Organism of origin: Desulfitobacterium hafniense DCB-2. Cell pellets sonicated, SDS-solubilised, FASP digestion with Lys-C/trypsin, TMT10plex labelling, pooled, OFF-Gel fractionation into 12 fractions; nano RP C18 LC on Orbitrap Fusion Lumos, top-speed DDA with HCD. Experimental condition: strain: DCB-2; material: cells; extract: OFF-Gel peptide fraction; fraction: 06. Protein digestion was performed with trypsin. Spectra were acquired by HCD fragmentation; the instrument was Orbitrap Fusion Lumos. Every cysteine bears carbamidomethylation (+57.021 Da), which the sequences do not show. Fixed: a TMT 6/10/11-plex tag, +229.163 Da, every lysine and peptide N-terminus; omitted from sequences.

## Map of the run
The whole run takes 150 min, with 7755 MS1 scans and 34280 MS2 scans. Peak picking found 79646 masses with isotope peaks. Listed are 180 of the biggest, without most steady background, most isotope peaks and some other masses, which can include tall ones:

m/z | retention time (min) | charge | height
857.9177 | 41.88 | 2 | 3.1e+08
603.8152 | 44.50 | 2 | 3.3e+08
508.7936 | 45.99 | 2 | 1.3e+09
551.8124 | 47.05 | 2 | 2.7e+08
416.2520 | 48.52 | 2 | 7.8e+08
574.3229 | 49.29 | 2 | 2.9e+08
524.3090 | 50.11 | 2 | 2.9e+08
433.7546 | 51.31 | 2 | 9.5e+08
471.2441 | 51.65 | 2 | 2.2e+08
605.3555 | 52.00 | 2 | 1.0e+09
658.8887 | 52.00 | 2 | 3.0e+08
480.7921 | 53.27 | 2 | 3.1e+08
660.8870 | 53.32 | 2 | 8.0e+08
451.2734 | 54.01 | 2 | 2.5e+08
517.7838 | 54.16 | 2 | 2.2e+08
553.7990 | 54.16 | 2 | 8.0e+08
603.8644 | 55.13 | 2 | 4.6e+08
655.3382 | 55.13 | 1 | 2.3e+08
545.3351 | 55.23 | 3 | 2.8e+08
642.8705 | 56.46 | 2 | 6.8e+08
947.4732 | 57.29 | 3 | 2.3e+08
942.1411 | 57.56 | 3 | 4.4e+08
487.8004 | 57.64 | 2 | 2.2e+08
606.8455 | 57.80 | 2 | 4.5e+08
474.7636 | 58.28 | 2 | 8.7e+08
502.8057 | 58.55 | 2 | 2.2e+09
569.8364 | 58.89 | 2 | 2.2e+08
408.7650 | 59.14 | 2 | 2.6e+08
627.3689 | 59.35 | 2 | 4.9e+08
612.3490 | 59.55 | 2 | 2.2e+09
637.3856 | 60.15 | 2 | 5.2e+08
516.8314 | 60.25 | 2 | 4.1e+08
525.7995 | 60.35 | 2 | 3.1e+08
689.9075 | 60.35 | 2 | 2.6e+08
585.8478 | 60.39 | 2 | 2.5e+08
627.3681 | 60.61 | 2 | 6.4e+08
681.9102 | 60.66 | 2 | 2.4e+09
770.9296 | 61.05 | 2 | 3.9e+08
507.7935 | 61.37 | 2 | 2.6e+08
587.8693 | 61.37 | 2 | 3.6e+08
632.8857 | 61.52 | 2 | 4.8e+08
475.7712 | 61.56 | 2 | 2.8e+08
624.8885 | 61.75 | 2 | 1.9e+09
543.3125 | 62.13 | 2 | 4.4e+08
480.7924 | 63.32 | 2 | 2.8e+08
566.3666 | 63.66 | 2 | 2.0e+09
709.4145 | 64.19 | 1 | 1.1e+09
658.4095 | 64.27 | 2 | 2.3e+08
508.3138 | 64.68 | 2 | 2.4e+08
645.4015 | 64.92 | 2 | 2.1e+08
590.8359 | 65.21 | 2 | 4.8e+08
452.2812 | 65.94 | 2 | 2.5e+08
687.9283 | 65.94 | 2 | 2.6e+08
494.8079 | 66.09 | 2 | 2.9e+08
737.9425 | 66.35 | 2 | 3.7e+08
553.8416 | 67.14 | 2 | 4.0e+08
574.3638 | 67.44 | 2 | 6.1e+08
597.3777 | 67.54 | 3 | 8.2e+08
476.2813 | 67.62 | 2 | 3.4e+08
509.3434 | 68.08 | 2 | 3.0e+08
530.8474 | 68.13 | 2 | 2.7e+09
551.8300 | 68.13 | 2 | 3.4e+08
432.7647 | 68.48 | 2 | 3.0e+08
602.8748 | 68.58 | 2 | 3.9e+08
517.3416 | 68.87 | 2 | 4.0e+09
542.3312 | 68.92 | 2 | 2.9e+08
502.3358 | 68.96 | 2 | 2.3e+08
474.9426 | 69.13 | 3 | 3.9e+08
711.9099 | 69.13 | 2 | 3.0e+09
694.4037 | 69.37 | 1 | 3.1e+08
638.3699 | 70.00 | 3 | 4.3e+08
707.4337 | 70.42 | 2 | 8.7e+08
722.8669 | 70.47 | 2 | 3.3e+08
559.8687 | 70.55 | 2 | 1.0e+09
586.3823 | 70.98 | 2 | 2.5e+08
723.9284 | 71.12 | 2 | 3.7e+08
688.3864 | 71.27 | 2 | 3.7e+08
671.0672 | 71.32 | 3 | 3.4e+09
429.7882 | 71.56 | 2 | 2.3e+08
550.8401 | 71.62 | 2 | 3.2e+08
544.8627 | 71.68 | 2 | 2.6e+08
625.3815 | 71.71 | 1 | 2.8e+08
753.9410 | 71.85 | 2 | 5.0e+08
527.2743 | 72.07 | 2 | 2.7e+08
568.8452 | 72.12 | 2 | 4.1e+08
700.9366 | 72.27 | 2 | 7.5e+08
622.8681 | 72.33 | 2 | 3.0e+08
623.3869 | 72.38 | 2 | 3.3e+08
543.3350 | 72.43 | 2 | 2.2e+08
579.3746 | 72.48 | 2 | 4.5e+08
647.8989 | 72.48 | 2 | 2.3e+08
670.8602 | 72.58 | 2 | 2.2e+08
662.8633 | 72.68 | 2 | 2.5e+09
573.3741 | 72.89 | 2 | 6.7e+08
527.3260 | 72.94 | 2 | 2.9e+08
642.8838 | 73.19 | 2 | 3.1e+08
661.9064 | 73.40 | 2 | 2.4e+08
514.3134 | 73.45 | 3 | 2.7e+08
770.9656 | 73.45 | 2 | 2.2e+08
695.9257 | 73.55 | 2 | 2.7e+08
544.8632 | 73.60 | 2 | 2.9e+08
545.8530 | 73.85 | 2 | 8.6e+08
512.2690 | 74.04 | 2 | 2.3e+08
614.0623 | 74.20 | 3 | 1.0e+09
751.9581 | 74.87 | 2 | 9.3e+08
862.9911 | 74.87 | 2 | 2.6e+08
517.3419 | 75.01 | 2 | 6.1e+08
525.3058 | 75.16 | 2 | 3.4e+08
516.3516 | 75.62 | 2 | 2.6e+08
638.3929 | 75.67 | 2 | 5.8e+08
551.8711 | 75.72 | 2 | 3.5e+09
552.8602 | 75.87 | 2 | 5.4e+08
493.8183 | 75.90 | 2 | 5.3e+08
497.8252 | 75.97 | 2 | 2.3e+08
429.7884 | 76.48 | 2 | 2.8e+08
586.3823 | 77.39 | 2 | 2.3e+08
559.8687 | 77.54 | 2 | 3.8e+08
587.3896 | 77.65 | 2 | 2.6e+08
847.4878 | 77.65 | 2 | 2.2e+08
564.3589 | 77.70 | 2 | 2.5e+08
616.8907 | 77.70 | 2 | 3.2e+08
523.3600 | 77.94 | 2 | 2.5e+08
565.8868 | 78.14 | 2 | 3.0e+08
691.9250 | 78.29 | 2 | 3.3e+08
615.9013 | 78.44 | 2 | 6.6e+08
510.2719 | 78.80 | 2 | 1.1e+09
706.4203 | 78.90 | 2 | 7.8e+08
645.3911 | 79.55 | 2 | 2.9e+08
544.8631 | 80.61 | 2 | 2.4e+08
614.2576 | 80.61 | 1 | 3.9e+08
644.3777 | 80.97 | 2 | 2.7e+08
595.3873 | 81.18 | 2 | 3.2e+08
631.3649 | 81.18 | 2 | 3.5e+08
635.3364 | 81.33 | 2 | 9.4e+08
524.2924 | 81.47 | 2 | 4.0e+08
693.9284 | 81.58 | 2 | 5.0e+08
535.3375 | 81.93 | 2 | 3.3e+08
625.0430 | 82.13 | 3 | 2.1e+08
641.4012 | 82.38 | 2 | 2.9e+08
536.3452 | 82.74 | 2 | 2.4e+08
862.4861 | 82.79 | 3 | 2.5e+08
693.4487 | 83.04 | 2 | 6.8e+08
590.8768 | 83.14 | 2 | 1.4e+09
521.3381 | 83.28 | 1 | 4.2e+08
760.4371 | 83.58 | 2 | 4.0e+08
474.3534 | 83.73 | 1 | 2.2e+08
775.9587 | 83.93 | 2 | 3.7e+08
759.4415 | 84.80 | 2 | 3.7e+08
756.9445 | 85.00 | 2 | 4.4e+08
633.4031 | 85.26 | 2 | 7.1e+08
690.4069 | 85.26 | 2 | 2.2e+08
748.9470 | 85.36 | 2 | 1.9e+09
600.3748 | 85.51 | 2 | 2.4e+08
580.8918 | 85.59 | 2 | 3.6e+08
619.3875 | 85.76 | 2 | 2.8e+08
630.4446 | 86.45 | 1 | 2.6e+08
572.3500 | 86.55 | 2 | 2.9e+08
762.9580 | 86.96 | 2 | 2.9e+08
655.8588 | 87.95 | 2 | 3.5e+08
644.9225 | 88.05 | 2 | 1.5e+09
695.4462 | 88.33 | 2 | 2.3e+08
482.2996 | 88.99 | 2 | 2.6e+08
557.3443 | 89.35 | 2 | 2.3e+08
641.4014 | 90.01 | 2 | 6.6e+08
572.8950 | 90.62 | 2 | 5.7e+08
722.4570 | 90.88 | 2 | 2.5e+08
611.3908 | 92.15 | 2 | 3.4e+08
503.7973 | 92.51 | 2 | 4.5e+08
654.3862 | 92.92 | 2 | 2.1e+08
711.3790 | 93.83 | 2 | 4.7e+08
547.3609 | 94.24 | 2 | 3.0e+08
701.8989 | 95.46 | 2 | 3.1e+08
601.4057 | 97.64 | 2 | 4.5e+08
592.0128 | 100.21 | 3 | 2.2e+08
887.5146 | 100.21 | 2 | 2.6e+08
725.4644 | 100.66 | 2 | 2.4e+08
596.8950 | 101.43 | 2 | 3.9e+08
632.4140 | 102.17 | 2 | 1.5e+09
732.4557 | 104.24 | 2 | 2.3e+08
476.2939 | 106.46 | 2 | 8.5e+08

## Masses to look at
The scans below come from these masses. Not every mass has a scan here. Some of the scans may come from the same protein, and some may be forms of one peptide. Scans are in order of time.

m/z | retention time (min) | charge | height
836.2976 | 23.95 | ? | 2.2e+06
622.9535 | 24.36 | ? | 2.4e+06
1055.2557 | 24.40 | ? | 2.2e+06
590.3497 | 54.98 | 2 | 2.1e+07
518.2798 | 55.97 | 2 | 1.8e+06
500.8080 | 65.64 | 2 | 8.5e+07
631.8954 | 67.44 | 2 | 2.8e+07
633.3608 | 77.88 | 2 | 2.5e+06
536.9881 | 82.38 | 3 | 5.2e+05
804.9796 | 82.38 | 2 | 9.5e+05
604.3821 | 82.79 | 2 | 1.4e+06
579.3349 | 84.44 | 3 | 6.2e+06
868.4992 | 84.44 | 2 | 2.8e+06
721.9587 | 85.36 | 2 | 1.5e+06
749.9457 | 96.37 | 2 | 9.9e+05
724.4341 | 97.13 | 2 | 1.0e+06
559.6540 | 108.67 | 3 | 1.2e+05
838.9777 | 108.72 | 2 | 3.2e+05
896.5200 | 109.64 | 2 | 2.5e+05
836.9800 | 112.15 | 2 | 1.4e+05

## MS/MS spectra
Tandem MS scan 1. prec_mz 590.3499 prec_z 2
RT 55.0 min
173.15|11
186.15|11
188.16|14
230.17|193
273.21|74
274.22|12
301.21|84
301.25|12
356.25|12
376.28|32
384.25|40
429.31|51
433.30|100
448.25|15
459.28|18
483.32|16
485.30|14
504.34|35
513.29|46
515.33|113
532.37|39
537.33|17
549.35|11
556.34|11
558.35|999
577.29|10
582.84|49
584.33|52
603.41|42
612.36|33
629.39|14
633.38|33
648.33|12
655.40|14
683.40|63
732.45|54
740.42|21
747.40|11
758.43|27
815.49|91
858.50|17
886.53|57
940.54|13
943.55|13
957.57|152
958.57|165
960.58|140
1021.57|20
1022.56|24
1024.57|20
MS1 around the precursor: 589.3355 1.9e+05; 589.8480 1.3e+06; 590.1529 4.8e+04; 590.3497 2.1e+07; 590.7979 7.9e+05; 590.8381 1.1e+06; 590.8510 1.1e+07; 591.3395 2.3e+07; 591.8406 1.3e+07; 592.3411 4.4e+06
Top candidate: AM[+15.9949]VEAGK (0.90)
Fragment ions:
- 558.35: p-CH4SO(2+)
- 230.17: whole tag
- 433.30: y2
- 815.49: y6-CH4SO
- 301.21: b1
- 273.21: a1
- 683.40: b5-CH4SO
- 732.45: y5
- 384.25: b2-CH4SO
- 504.34: y3
- 612.36: b4-CH4SO
- 633.38: y4
- 376.28: y1
- 740.42: b6-CH4SO
- 483.32: b3-CH4SO
- 448.25: b2
- 747.40: b5

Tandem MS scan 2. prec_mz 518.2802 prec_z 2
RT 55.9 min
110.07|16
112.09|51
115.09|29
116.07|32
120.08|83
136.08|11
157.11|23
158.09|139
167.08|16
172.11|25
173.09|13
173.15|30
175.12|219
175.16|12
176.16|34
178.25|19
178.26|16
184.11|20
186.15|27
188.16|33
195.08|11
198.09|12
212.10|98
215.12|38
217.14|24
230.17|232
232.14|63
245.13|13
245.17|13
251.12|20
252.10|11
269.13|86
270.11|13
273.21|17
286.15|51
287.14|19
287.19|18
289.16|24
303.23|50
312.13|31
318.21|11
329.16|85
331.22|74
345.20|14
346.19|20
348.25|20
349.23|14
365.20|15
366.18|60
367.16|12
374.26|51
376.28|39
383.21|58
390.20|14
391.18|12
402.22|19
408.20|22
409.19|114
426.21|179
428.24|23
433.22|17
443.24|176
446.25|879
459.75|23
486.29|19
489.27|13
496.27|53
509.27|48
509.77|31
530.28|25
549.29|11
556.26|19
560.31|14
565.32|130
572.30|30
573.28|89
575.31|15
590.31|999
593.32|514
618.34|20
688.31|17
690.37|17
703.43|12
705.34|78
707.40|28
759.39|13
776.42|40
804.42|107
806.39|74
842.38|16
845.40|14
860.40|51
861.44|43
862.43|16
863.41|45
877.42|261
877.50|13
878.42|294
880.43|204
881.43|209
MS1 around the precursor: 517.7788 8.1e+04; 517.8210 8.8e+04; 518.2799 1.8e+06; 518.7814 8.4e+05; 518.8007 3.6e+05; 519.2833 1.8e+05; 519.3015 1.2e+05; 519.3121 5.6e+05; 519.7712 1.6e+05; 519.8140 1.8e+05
Top candidate: TDFPNGR (0.99)
Fragment ions:
- 590.31: y5
- 446.25: b2
- 593.32: b3
- 230.17: whole tag
- 175.12: y1
- 426.21: y4-NH3
- 443.24: y4
- 158.09: y1-NH3
- 565.32: a3
- 804.42: b5
- 212.10: internal PN
- 573.28: y5-NH3
- 269.13: internal PNG
- 329.16: y3-NH3
- 120.08: Imm-F
- 705.34: y6
- 331.22: b1
- 232.14: y2
- 112.09: Imm-R-NH3
- 303.23: a1
- 509.27: p-H2O(2+)
- 861.44: b6
- 776.42: a5
- 215.12: y2-NH3
- 509.77: p-NH3(2+)
- 217.14: internal FP-CO
- 157.11: y1-H2O
- 428.24: b2-H2O
- 184.11: internal PN-CO
- 346.19: y3
- 690.37: b4
- 688.31: y6-NH3
- 575.31: b3-H2O
- 245.13: internal FP

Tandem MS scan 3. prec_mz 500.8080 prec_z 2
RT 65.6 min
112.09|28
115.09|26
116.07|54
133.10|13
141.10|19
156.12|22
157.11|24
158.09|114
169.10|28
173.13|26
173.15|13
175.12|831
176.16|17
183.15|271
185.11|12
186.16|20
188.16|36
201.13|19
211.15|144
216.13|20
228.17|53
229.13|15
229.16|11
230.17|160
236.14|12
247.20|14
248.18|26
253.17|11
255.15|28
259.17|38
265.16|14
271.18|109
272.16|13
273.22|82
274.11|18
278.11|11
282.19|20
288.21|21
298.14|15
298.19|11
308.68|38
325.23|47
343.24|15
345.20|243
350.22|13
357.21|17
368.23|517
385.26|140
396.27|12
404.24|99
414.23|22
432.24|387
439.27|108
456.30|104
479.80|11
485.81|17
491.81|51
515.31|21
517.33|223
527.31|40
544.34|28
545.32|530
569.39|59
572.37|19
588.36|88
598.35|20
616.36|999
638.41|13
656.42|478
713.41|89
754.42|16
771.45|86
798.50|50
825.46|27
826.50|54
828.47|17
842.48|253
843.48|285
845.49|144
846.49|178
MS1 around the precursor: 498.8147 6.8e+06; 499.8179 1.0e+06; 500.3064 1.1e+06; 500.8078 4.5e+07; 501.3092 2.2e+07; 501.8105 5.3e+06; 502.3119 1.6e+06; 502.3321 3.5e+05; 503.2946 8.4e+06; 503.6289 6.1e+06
Top candidate: DSIAPIR (0.99)
Fragment ions:
- 616.36: b4
- 175.12: y1
- 545.32: b3
- 368.23: y3-NH3
- 656.42: y6
- 432.24: b2
- 183.15: internal PI-CO
- 345.20: b1
- 517.33: a3
- 230.17: whole tag
- 211.15: internal PI
- 385.26: y3
- 158.09: y1-NH3
- 271.18: y2-NH3
- 439.27: y4-NH3
- 456.30: y4
- 404.24: a2
- 713.41: b5
- 588.36: a4
- 569.39: y5
- 826.50: b6
- 491.81: p-H2O(2+)
- 798.50: a6
- 527.31: b3-H2O
- 112.09: Imm-R-NH3
- 169.10: internal AP
- 173.13: internal SI-CO
- 157.11: y1-H2O
- 414.23: b2-H2O
- 288.21: y2
- 598.35: b4-H2O
- 282.19: internal IAP
- 141.10: internal AP-CO
- 201.13: internal SI
- 638.41: y6-H2O
- 272.16: internal SIA

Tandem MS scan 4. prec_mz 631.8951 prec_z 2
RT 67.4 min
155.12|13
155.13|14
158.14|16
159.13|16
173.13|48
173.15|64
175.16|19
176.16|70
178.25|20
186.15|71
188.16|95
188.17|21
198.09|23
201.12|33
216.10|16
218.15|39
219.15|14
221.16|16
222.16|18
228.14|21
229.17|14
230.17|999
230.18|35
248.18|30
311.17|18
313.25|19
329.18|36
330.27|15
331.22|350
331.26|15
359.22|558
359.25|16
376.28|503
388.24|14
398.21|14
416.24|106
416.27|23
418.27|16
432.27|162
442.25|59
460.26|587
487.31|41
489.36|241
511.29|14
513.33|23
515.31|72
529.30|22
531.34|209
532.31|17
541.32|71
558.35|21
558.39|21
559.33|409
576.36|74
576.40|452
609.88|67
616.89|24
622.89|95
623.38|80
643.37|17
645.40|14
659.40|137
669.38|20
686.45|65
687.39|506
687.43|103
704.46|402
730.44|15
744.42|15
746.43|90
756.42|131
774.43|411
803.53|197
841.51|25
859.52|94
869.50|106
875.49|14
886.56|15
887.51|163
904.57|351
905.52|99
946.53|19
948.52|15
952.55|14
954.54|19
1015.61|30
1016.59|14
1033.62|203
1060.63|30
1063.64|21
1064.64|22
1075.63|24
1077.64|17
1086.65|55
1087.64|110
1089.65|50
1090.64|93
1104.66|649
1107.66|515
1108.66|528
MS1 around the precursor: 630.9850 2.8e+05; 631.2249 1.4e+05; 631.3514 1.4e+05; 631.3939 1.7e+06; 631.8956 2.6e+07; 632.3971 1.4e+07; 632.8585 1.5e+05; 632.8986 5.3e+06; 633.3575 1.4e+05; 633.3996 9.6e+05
Top candidate: ETVQSLK (0.99)
Fragment ions:
- 230.17: whole tag
- 460.26: b2
- 359.22: b1
- 687.39: b4
- 376.28: y1
- 576.40: y3
- 774.43: b5
- 559.33: b3
- 704.46: y4
- 904.57: y6
- 331.22: a1
- 489.36: y2
- 531.34: a3
- 803.53: y5
- 887.51: b6
- 432.27: a2
- 659.40: a4
- 756.42: b5-H2O
- 869.50: b6-H2O
- 687.43: y4-NH3
- 622.89: p-H2O(2+)
- 859.52: a6
- 746.43: a5
- 623.38: p-NH3(2+)
- 541.32: b3-H2O
- 686.45: y4-H2O
- 442.25: b2-H2O
- 173.13: internal TV-CO
- 329.18: internal TVQ
- 201.12: internal TV
- 198.09: internal QS-H2O
- 558.39: y3-H2O
- 228.14: internal VQ
- 669.38: b4-H2O
- 311.17: internal TVQ-H2O
- 216.10: internal QS
- 359.25: y1-NH3
- 886.56: y6-H2O

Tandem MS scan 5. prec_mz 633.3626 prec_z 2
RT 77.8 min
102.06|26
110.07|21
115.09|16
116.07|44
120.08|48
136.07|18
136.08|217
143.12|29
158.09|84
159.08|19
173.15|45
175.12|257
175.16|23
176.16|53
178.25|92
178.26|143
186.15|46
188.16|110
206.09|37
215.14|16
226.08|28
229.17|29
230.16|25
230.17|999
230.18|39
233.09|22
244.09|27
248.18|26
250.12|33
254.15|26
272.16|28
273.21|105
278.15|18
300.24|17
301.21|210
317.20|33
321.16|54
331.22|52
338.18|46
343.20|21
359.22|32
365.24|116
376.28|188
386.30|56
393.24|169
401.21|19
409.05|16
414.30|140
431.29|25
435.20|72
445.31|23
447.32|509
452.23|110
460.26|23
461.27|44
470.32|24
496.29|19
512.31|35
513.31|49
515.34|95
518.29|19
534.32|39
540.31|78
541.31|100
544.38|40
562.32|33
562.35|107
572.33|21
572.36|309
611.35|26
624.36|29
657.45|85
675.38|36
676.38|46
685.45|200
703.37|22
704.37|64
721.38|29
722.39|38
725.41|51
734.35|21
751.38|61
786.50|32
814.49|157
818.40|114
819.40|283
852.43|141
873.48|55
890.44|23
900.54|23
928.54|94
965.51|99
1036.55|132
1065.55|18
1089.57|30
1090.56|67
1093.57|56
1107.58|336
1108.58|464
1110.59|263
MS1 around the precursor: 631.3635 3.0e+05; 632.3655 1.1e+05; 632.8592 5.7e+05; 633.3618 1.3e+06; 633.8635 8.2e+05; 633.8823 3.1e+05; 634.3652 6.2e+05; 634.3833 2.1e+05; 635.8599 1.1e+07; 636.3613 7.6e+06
Top candidate: ALTGLENYR (0.99)
Fragment ions:
- 230.17: whole tag
- 572.36: b4
- 175.12: y1
- 136.08: Imm-Y
- 301.21: b1
- 685.45: b5
- 814.49: b6
- 852.43: y7
- 414.30: b2
- 452.23: y3
- 273.21: a1
- 965.51: y8
- 515.34: b3
- 928.54: b7
- 657.45: a5
- 158.09: y1-NH3
- 435.20: y3-NH3
- 751.38: y6
- 386.30: a2
- 321.16: y2-NH3
- 338.18: y2
- 786.50: a6
- 624.36: p-H2O(2+)
- 272.16: internal LTG
- 254.15: internal LTG-H2O
- 102.06: Imm-E
- 900.54: a7
- 734.35: y6-NH3
- 401.21: internal TGLE

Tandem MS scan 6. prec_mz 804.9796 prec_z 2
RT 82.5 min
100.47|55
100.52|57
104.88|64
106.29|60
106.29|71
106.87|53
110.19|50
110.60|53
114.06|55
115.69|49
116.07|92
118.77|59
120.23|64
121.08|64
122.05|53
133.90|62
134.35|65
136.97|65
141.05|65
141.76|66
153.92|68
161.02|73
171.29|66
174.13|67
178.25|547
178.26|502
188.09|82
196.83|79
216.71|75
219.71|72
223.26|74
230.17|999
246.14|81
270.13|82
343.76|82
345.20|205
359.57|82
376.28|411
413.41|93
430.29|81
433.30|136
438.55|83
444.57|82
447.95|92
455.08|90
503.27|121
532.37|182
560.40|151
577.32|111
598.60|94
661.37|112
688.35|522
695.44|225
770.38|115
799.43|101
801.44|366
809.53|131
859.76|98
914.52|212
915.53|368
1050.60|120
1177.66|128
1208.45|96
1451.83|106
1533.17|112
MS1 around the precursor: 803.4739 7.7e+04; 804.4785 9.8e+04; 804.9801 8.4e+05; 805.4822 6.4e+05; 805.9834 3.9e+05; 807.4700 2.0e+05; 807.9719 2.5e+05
Top candidate: DASGQIIYVGK (0.99)
Fragment ions:
- 230.17: whole tag
- 688.35: b5
- 376.28: y1
- 801.44: b6
- 695.44: y4
- 914.52: b7
- 345.20: b1
- 532.37: y3
- 433.30: y2
- 503.27: b3

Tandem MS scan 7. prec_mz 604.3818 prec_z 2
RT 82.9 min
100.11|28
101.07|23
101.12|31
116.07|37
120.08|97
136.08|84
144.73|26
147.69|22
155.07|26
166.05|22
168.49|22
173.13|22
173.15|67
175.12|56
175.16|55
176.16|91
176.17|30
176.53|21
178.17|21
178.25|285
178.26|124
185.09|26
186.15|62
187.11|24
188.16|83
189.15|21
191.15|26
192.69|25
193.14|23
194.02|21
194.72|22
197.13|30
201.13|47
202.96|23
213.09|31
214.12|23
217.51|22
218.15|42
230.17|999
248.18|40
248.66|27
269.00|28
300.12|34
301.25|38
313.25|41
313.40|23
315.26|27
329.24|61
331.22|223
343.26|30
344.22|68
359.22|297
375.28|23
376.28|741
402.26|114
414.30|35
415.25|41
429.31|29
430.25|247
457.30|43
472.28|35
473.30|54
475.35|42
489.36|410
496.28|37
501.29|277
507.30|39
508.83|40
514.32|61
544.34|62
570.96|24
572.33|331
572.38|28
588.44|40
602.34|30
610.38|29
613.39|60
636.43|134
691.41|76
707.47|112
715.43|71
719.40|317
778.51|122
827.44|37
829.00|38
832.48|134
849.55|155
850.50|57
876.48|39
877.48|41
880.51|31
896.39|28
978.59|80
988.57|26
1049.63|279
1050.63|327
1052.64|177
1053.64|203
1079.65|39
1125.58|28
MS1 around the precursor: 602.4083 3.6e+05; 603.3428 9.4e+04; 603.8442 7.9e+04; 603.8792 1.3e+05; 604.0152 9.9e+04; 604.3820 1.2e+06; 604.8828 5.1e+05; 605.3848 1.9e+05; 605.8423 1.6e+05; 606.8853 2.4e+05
Top candidate: EAAAFLK (0.99)
Fragment ions:
- 230.17: whole tag
- 376.28: y1
- 489.36: y2
- 572.33: b4
- 719.40: b5
- 359.22: b1
- 501.29: b3
- 430.25: b2
- 331.22: a1
- 849.55: y6
- 636.43: y3
- 832.48: b6
- 778.51: y5
- 402.26: a2
- 707.47: y4
- 120.08: Imm-F
- 691.41: a5
- 544.34: a4
- 473.30: a3
- 214.12: internal AAA

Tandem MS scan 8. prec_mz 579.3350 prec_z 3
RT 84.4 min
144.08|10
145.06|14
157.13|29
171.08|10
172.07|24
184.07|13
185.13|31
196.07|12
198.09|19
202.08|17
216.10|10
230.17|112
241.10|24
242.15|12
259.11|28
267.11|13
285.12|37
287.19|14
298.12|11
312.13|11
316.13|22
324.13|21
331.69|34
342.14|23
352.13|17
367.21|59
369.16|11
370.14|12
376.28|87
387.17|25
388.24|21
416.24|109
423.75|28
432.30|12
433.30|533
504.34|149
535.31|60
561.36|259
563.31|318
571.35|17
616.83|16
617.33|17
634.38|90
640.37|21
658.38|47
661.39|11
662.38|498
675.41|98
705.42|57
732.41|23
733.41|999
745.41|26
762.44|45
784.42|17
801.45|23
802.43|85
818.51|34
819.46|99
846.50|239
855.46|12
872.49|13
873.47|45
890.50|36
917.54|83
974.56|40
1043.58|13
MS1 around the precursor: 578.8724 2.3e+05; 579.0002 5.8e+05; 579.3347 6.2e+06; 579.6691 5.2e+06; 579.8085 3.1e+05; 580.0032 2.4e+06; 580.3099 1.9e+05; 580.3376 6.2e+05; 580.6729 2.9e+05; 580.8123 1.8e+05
Top candidate: GEFVALAGSNGAGK (0.99)
Fragment ions:
- 733.41: b5
- 433.30: y2
- 662.38: b4
- 563.31: b3
- 561.36: y4
- 846.50: b6
- 504.34: y3
- 230.17: whole tag
- 416.24: b2
- 819.46: y7
- 675.41: y5
- 634.38: a4
- 376.28: y1
- 802.43: y7-NH3
- 917.54: b7
- 535.31: a3
- 705.42: a5
- 658.38: y5-NH3
- 762.44: y6
- 873.47: y8-NH3
- 974.56: b8
- 890.50: y8
- 818.51: a6
- 185.13: internal AL
- 157.13: internal AL-CO
- 259.11: internal GSN
- 745.41: y6-NH3
- 241.10: internal GSN-H2O
- 172.07: internal NG
- 801.45: y7-H2O
- 316.13: internal GSNG
- 388.24: a2
- 198.09: internal AGS-H2O
- 202.08: internal SN
- 145.06: internal GS
- 287.19: b1
- 872.49: y8-H2O
- 184.07: internal SN-H2O
- 1043.58: b9-H2O
- 242.15: internal LAG
- 216.10: internal AGS
- 144.08: internal NG-CO

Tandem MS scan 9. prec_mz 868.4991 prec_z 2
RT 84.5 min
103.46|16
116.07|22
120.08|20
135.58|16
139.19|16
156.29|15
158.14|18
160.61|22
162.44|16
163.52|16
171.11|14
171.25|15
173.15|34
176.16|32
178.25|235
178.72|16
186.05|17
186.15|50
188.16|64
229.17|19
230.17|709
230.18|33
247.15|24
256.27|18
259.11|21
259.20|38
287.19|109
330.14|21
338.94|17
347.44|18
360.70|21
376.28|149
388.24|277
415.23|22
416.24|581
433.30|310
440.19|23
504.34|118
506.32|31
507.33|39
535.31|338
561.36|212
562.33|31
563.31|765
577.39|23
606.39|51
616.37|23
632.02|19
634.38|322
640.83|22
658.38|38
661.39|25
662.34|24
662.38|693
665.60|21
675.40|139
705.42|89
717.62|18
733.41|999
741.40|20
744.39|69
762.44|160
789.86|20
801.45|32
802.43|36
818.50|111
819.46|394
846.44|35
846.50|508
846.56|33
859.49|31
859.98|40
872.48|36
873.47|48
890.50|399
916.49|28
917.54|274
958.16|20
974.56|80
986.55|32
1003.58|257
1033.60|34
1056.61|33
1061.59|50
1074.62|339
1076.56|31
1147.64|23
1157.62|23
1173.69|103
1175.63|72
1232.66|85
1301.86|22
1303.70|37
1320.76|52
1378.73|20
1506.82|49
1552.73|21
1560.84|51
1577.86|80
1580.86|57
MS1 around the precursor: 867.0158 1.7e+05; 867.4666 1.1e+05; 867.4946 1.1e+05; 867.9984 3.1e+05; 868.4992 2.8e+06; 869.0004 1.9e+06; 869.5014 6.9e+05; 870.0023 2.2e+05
The same neutral mass as scan 8, in a different charge state and at about the same time. Recurring here: that scan's y1, y2, y3, y4, y5, y6, y7 and y8.
Top candidate: GEFVALAGSNGAGK (0.99)
Fragment ions:
- 733.41: b5
- 563.31: b3
- 230.17: whole tag
- 662.38: b4
- 416.24: b2
- 846.50: b6
- 890.50: y8
- 819.46: y7
- 1074.62: y10
- 535.31: a3
- 634.38: a4
- 433.30: y2
- 388.24: a2
- 917.54: b7
- 1003.58: y9
- 561.36: y4
- 762.44: y6
- 376.28: y1
- 675.40: y5
- 504.34: y3
- 818.50: a6
- 287.19: b1
- 1173.69: y11
- 705.42: a5
- 1232.66: b11
- 974.56: b8
- 1175.63: b10
- 1320.76: y12
- 1061.59: b9
- 873.47: y8-NH3
- 859.98: p-NH3(2+)
- 658.38: y5-NH3
- 259.20: a1
- 1303.70: b12
- 802.43: y7-NH3
- 872.48: y8-H2O
- 1033.60: a9
- 1056.61: y10-H2O
- 986.55: y9-NH3
- 801.45: y7-H2O
- 859.49: p-H2O(2+)
- 247.15: internal FV
- 1157.62: b10-H2O
- 1147.64: a10
- 259.11: internal GSN
- 330.14: internal AGSN
- 120.08: Imm-F
- 171.11: internal VA

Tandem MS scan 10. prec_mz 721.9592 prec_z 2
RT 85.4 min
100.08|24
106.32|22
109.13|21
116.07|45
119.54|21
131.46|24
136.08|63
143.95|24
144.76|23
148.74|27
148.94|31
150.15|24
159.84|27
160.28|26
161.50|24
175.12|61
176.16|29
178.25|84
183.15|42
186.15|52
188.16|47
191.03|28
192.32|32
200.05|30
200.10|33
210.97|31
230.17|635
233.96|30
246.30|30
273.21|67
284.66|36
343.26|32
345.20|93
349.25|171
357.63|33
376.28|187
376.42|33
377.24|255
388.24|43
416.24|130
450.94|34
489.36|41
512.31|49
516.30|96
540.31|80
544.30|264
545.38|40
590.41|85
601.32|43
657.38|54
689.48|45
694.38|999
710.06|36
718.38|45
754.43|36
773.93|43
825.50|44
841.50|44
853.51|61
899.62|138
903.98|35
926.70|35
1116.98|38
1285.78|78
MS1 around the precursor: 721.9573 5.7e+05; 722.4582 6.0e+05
Top candidate: DAQPLVTLK (0.99)
Fragment ions:
- 230.17: whole tag
- 544.30: b3
- 376.28: y1
- 899.62: y6
- 416.24: b2
- 516.30: a3
- 345.20: b1
- 590.41: y3
- 853.51: b6
- 689.48: y4
- 825.50: a6
- 388.24: a2
- 489.36: y2
- 754.43: b5

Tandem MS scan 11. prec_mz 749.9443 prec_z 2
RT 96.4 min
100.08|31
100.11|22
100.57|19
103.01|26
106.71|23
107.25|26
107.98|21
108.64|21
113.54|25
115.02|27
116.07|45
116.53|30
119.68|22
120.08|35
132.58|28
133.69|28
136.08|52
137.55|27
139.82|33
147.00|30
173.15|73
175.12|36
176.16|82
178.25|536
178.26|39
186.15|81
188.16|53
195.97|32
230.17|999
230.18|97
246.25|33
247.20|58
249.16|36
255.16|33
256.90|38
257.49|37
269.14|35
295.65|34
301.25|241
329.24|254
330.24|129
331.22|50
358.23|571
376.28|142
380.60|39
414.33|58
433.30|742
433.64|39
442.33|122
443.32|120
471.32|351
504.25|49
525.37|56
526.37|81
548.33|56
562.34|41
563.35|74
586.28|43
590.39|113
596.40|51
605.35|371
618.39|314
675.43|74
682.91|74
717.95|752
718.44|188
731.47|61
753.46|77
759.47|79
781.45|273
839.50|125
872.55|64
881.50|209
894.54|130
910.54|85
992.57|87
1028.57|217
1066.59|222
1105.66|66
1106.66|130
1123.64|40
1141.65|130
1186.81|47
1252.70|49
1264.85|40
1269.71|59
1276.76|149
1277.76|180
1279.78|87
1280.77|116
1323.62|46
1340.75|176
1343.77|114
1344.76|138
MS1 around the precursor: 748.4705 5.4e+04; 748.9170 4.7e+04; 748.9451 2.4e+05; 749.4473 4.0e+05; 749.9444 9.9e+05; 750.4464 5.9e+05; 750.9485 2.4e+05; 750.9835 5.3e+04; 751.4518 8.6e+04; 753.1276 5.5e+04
Top candidate: QLFYLGDGK (0.99)
Fragment ions:
- 230.17: whole tag
- 433.30: y2
- 358.23: b1
- 605.35: y4
- 471.32: b2
- 618.39: b3
- 781.45: b4
- 1066.59: b7
- 1028.57: y7
- 881.50: y6
- 718.44: y5
- 376.28: y1
- 894.54: b5
- 1141.65: y8
- 330.24: a1
- 443.32: a2
- 590.39: a3
- 753.46: a4
- 548.33: y3
- 136.08: Imm-Y
- 1123.64: y8-H2O
- 120.08: Imm-F

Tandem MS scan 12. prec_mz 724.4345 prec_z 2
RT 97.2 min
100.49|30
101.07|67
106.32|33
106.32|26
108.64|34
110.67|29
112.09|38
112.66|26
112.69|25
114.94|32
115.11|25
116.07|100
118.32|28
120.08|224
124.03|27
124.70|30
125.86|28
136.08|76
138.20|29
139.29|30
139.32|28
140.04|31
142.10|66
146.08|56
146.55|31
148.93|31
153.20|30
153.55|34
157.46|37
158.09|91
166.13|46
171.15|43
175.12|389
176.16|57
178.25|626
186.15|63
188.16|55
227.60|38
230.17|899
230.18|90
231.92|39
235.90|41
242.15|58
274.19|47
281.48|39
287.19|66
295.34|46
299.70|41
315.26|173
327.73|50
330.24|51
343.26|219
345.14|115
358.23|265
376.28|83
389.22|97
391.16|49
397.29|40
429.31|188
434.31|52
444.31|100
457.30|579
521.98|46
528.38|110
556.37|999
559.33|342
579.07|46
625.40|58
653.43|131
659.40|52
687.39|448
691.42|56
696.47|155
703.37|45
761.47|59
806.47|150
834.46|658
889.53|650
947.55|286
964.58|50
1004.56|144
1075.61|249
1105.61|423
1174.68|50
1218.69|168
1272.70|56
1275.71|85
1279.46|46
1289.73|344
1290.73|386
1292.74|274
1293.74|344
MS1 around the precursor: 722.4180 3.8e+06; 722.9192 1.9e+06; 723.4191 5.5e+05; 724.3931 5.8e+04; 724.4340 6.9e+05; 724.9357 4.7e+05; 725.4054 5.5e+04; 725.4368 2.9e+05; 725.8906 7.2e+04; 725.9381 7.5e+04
Top candidate: ITDQFIQVVR (0.99)
Fragment ions:
- 230.17: whole tag
- 834.46: b5
- 889.53: y7
- 687.39: b4
- 1105.61: y9
- 175.12: y1
- 559.33: b3
- 947.55: b6
- 1075.61: b7
- 120.08: Imm-F
- 343.26: b1
- 315.26: a1
- 806.47: a5
- 1004.56: y8
- 345.14: internal TDQ
- 444.31: b2
- 389.22: internal QFI
- 158.09: y1-NH3
- 101.07: Imm-Q
- 761.47: y6
- 659.40: a4
- 1174.68: b8
- 391.16: internal DQF
- 274.19: y2
- 112.09: Imm-R-NH3

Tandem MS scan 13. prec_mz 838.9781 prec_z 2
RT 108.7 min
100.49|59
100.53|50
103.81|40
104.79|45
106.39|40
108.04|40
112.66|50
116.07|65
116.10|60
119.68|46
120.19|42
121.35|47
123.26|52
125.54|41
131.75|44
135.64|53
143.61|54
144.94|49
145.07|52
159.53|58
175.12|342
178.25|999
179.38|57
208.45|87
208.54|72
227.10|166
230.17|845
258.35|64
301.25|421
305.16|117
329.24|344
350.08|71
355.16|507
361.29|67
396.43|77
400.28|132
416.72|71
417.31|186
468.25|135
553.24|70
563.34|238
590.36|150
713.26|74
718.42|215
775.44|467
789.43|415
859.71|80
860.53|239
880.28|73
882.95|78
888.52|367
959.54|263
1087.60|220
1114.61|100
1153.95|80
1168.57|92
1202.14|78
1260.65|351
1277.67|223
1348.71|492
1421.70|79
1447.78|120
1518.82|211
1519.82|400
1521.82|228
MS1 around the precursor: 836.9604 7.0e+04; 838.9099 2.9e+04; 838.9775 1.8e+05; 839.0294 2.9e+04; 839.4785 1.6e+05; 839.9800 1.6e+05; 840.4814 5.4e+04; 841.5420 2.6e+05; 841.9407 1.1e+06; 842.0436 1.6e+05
Top candidate: VAW[+3.9949]QGIPEQLFR (0.90)
Fragment ions:
- 230.17: whole tag
- 355.16: internal PEQ
- 1348.71: y11
- 775.44: b5
- 301.25: a1
- 789.43: y6
- 888.52: b6
- 1260.65: y10-NH3
- 329.24: b1
- 175.12: y1
- 959.54: y8
- 860.53: a6
- 563.34: y4
- 1277.67: y10
- 1087.60: y9
- 718.42: b4
- 227.10: internal PE
- 590.36: b3
- 468.25: internal IPEQ
- 400.28: b2
- 305.16: y2-NH3
- 1114.61: b8

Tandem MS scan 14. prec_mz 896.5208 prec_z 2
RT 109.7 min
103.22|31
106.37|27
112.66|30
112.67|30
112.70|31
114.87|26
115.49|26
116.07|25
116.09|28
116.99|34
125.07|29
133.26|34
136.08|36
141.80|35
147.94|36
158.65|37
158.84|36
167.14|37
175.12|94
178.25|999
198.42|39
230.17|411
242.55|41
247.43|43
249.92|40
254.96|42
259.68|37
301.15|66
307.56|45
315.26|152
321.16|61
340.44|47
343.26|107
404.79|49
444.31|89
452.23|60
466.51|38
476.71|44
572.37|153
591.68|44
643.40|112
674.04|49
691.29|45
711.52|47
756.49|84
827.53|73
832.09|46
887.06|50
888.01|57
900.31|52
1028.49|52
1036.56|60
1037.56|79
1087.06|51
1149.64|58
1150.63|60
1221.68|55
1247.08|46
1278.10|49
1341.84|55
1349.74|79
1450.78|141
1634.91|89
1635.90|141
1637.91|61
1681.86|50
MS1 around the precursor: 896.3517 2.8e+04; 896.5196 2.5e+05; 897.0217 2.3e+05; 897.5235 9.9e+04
Compared with scan 5, this peptide measures about 526.32 Da heavier. Shared peaks include scan 5's y1 and y3. Moved by the same mass: that scan's b1 to 827.53 (b6 here).
Top candidate: ITQALALTGLENYR (0.99)
Fragment ions:
- 230.17: whole tag
- 572.37: b3
- 315.26: a1
- 643.40: b4
- 343.26: b1
- 175.12: y1
- 444.31: b2
- 756.49: b5
- 1037.56: y9 isotope
- 827.53: b6
- 301.15: internal TQA
- 321.16: y2-NH3
- 1036.56: y9
- 452.23: y3
- 1150.63: y10 isotope
- 1149.64: y10
- 888.01: p-NH3(2+)
- 136.08: Imm-Y

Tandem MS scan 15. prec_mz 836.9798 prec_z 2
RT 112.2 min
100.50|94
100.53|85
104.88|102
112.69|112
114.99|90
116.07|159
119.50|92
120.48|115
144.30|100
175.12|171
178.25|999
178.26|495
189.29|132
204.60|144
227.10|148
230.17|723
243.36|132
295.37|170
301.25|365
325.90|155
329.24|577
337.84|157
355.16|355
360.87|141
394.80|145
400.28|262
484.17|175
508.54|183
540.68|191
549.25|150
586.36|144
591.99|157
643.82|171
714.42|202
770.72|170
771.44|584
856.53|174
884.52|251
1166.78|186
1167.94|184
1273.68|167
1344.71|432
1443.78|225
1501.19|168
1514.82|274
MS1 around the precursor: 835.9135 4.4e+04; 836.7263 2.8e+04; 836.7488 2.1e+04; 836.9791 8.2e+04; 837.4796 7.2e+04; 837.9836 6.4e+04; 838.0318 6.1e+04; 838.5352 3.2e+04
Against scan 13, this peptide measures about 4.00 Da lighter. The peaks in common include that scan's b1, b2 and y1. Moved by the same mass: scan 13's b3 to 586.36, b4 to 714.42, b5 to 771.44, b6 to 884.52, y10 to 1273.68.
Top candidate: VAWQGIPEQLFR (0.99)
Fragment ions:
- 230.17: whole tag
- 771.44: b5
- 329.24: b1
- 1344.71: y11
- 301.25: a1
- 355.16: internal PEQ
- 400.28: b2
- 884.52: b6
- 714.42: b4
- 856.53: a6
- 175.12: y1
- 1273.68: y10
- 586.36: b3

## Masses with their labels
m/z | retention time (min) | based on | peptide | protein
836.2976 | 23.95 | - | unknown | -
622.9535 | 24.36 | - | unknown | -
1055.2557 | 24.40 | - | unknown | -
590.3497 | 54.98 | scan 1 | AM[+15.9949]VEAGK | Cobalamin B12-binding domain protein (B8FXL1)
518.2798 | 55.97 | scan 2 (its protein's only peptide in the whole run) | TDFPNGR | Uncharacterized protein (B8FZZ5) (rests on one peptide)
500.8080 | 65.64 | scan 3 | DSIAPIR | UspA domain protein (B8FX47)
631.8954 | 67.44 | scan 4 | ETVQSLK | Cobalamin B12-binding domain protein (B8FXL1)
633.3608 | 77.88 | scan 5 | ALTGLENYR | ABC transporter related (B8FSB6)
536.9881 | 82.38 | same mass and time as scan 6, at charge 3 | DASGQIIYVGK | uvrC
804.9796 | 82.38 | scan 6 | DASGQIIYVGK | uvrC
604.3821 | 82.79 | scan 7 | EAAAFLK | uvrC
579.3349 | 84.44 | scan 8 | GEFVALAGSNGAGK | ABC transporter related (B8FSB6)
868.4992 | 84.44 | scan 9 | GEFVALAGSNGAGK | ABC transporter related (B8FSB6)
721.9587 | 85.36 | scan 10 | DAQPLVTLK | Type I phosphodiesterase/nucleotide pyrophosphatase (B8FV45)
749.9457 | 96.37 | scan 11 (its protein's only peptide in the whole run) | QLFYLGDGK | Diguanylate cyclase (B8FUY7) (rests on one peptide)
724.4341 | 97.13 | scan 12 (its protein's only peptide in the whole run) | ITDQFIQVVR | scpA (rests on one peptide)
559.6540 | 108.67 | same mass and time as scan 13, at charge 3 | VAW[+3.9949]QGIPEQLFR | ABC transporter related (B8FSB6)
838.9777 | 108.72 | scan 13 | VAW[+3.9949]QGIPEQLFR | ABC transporter related (B8FSB6)
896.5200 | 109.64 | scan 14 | ITQALALTGLENYR | ABC transporter related (B8FSB6)
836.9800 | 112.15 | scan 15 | VAWQGIPEQLFR | ABC transporter related (B8FSB6)

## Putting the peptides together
- Scans 1 and 4: 2 peptides of Cobalamin B12-binding domain protein (Dhaf_4611, B8FXL1). These scans cover residues 9-15 and 158-164 of its 210 residues.
- Scans 5, 8, 9, 13, 14 and 15: 4 peptides of ABC transporter related (Dhaf_3888, B8FSB6). These scans cover residues 223-234, 345-358 and 433-446 of its 593 residues.
- Scans 6 and 7: 2 peptides of UvrABC system protein C (uvrC, Q24WC0). These scans cover residues 38-48 and 201-207 of its 607 residues.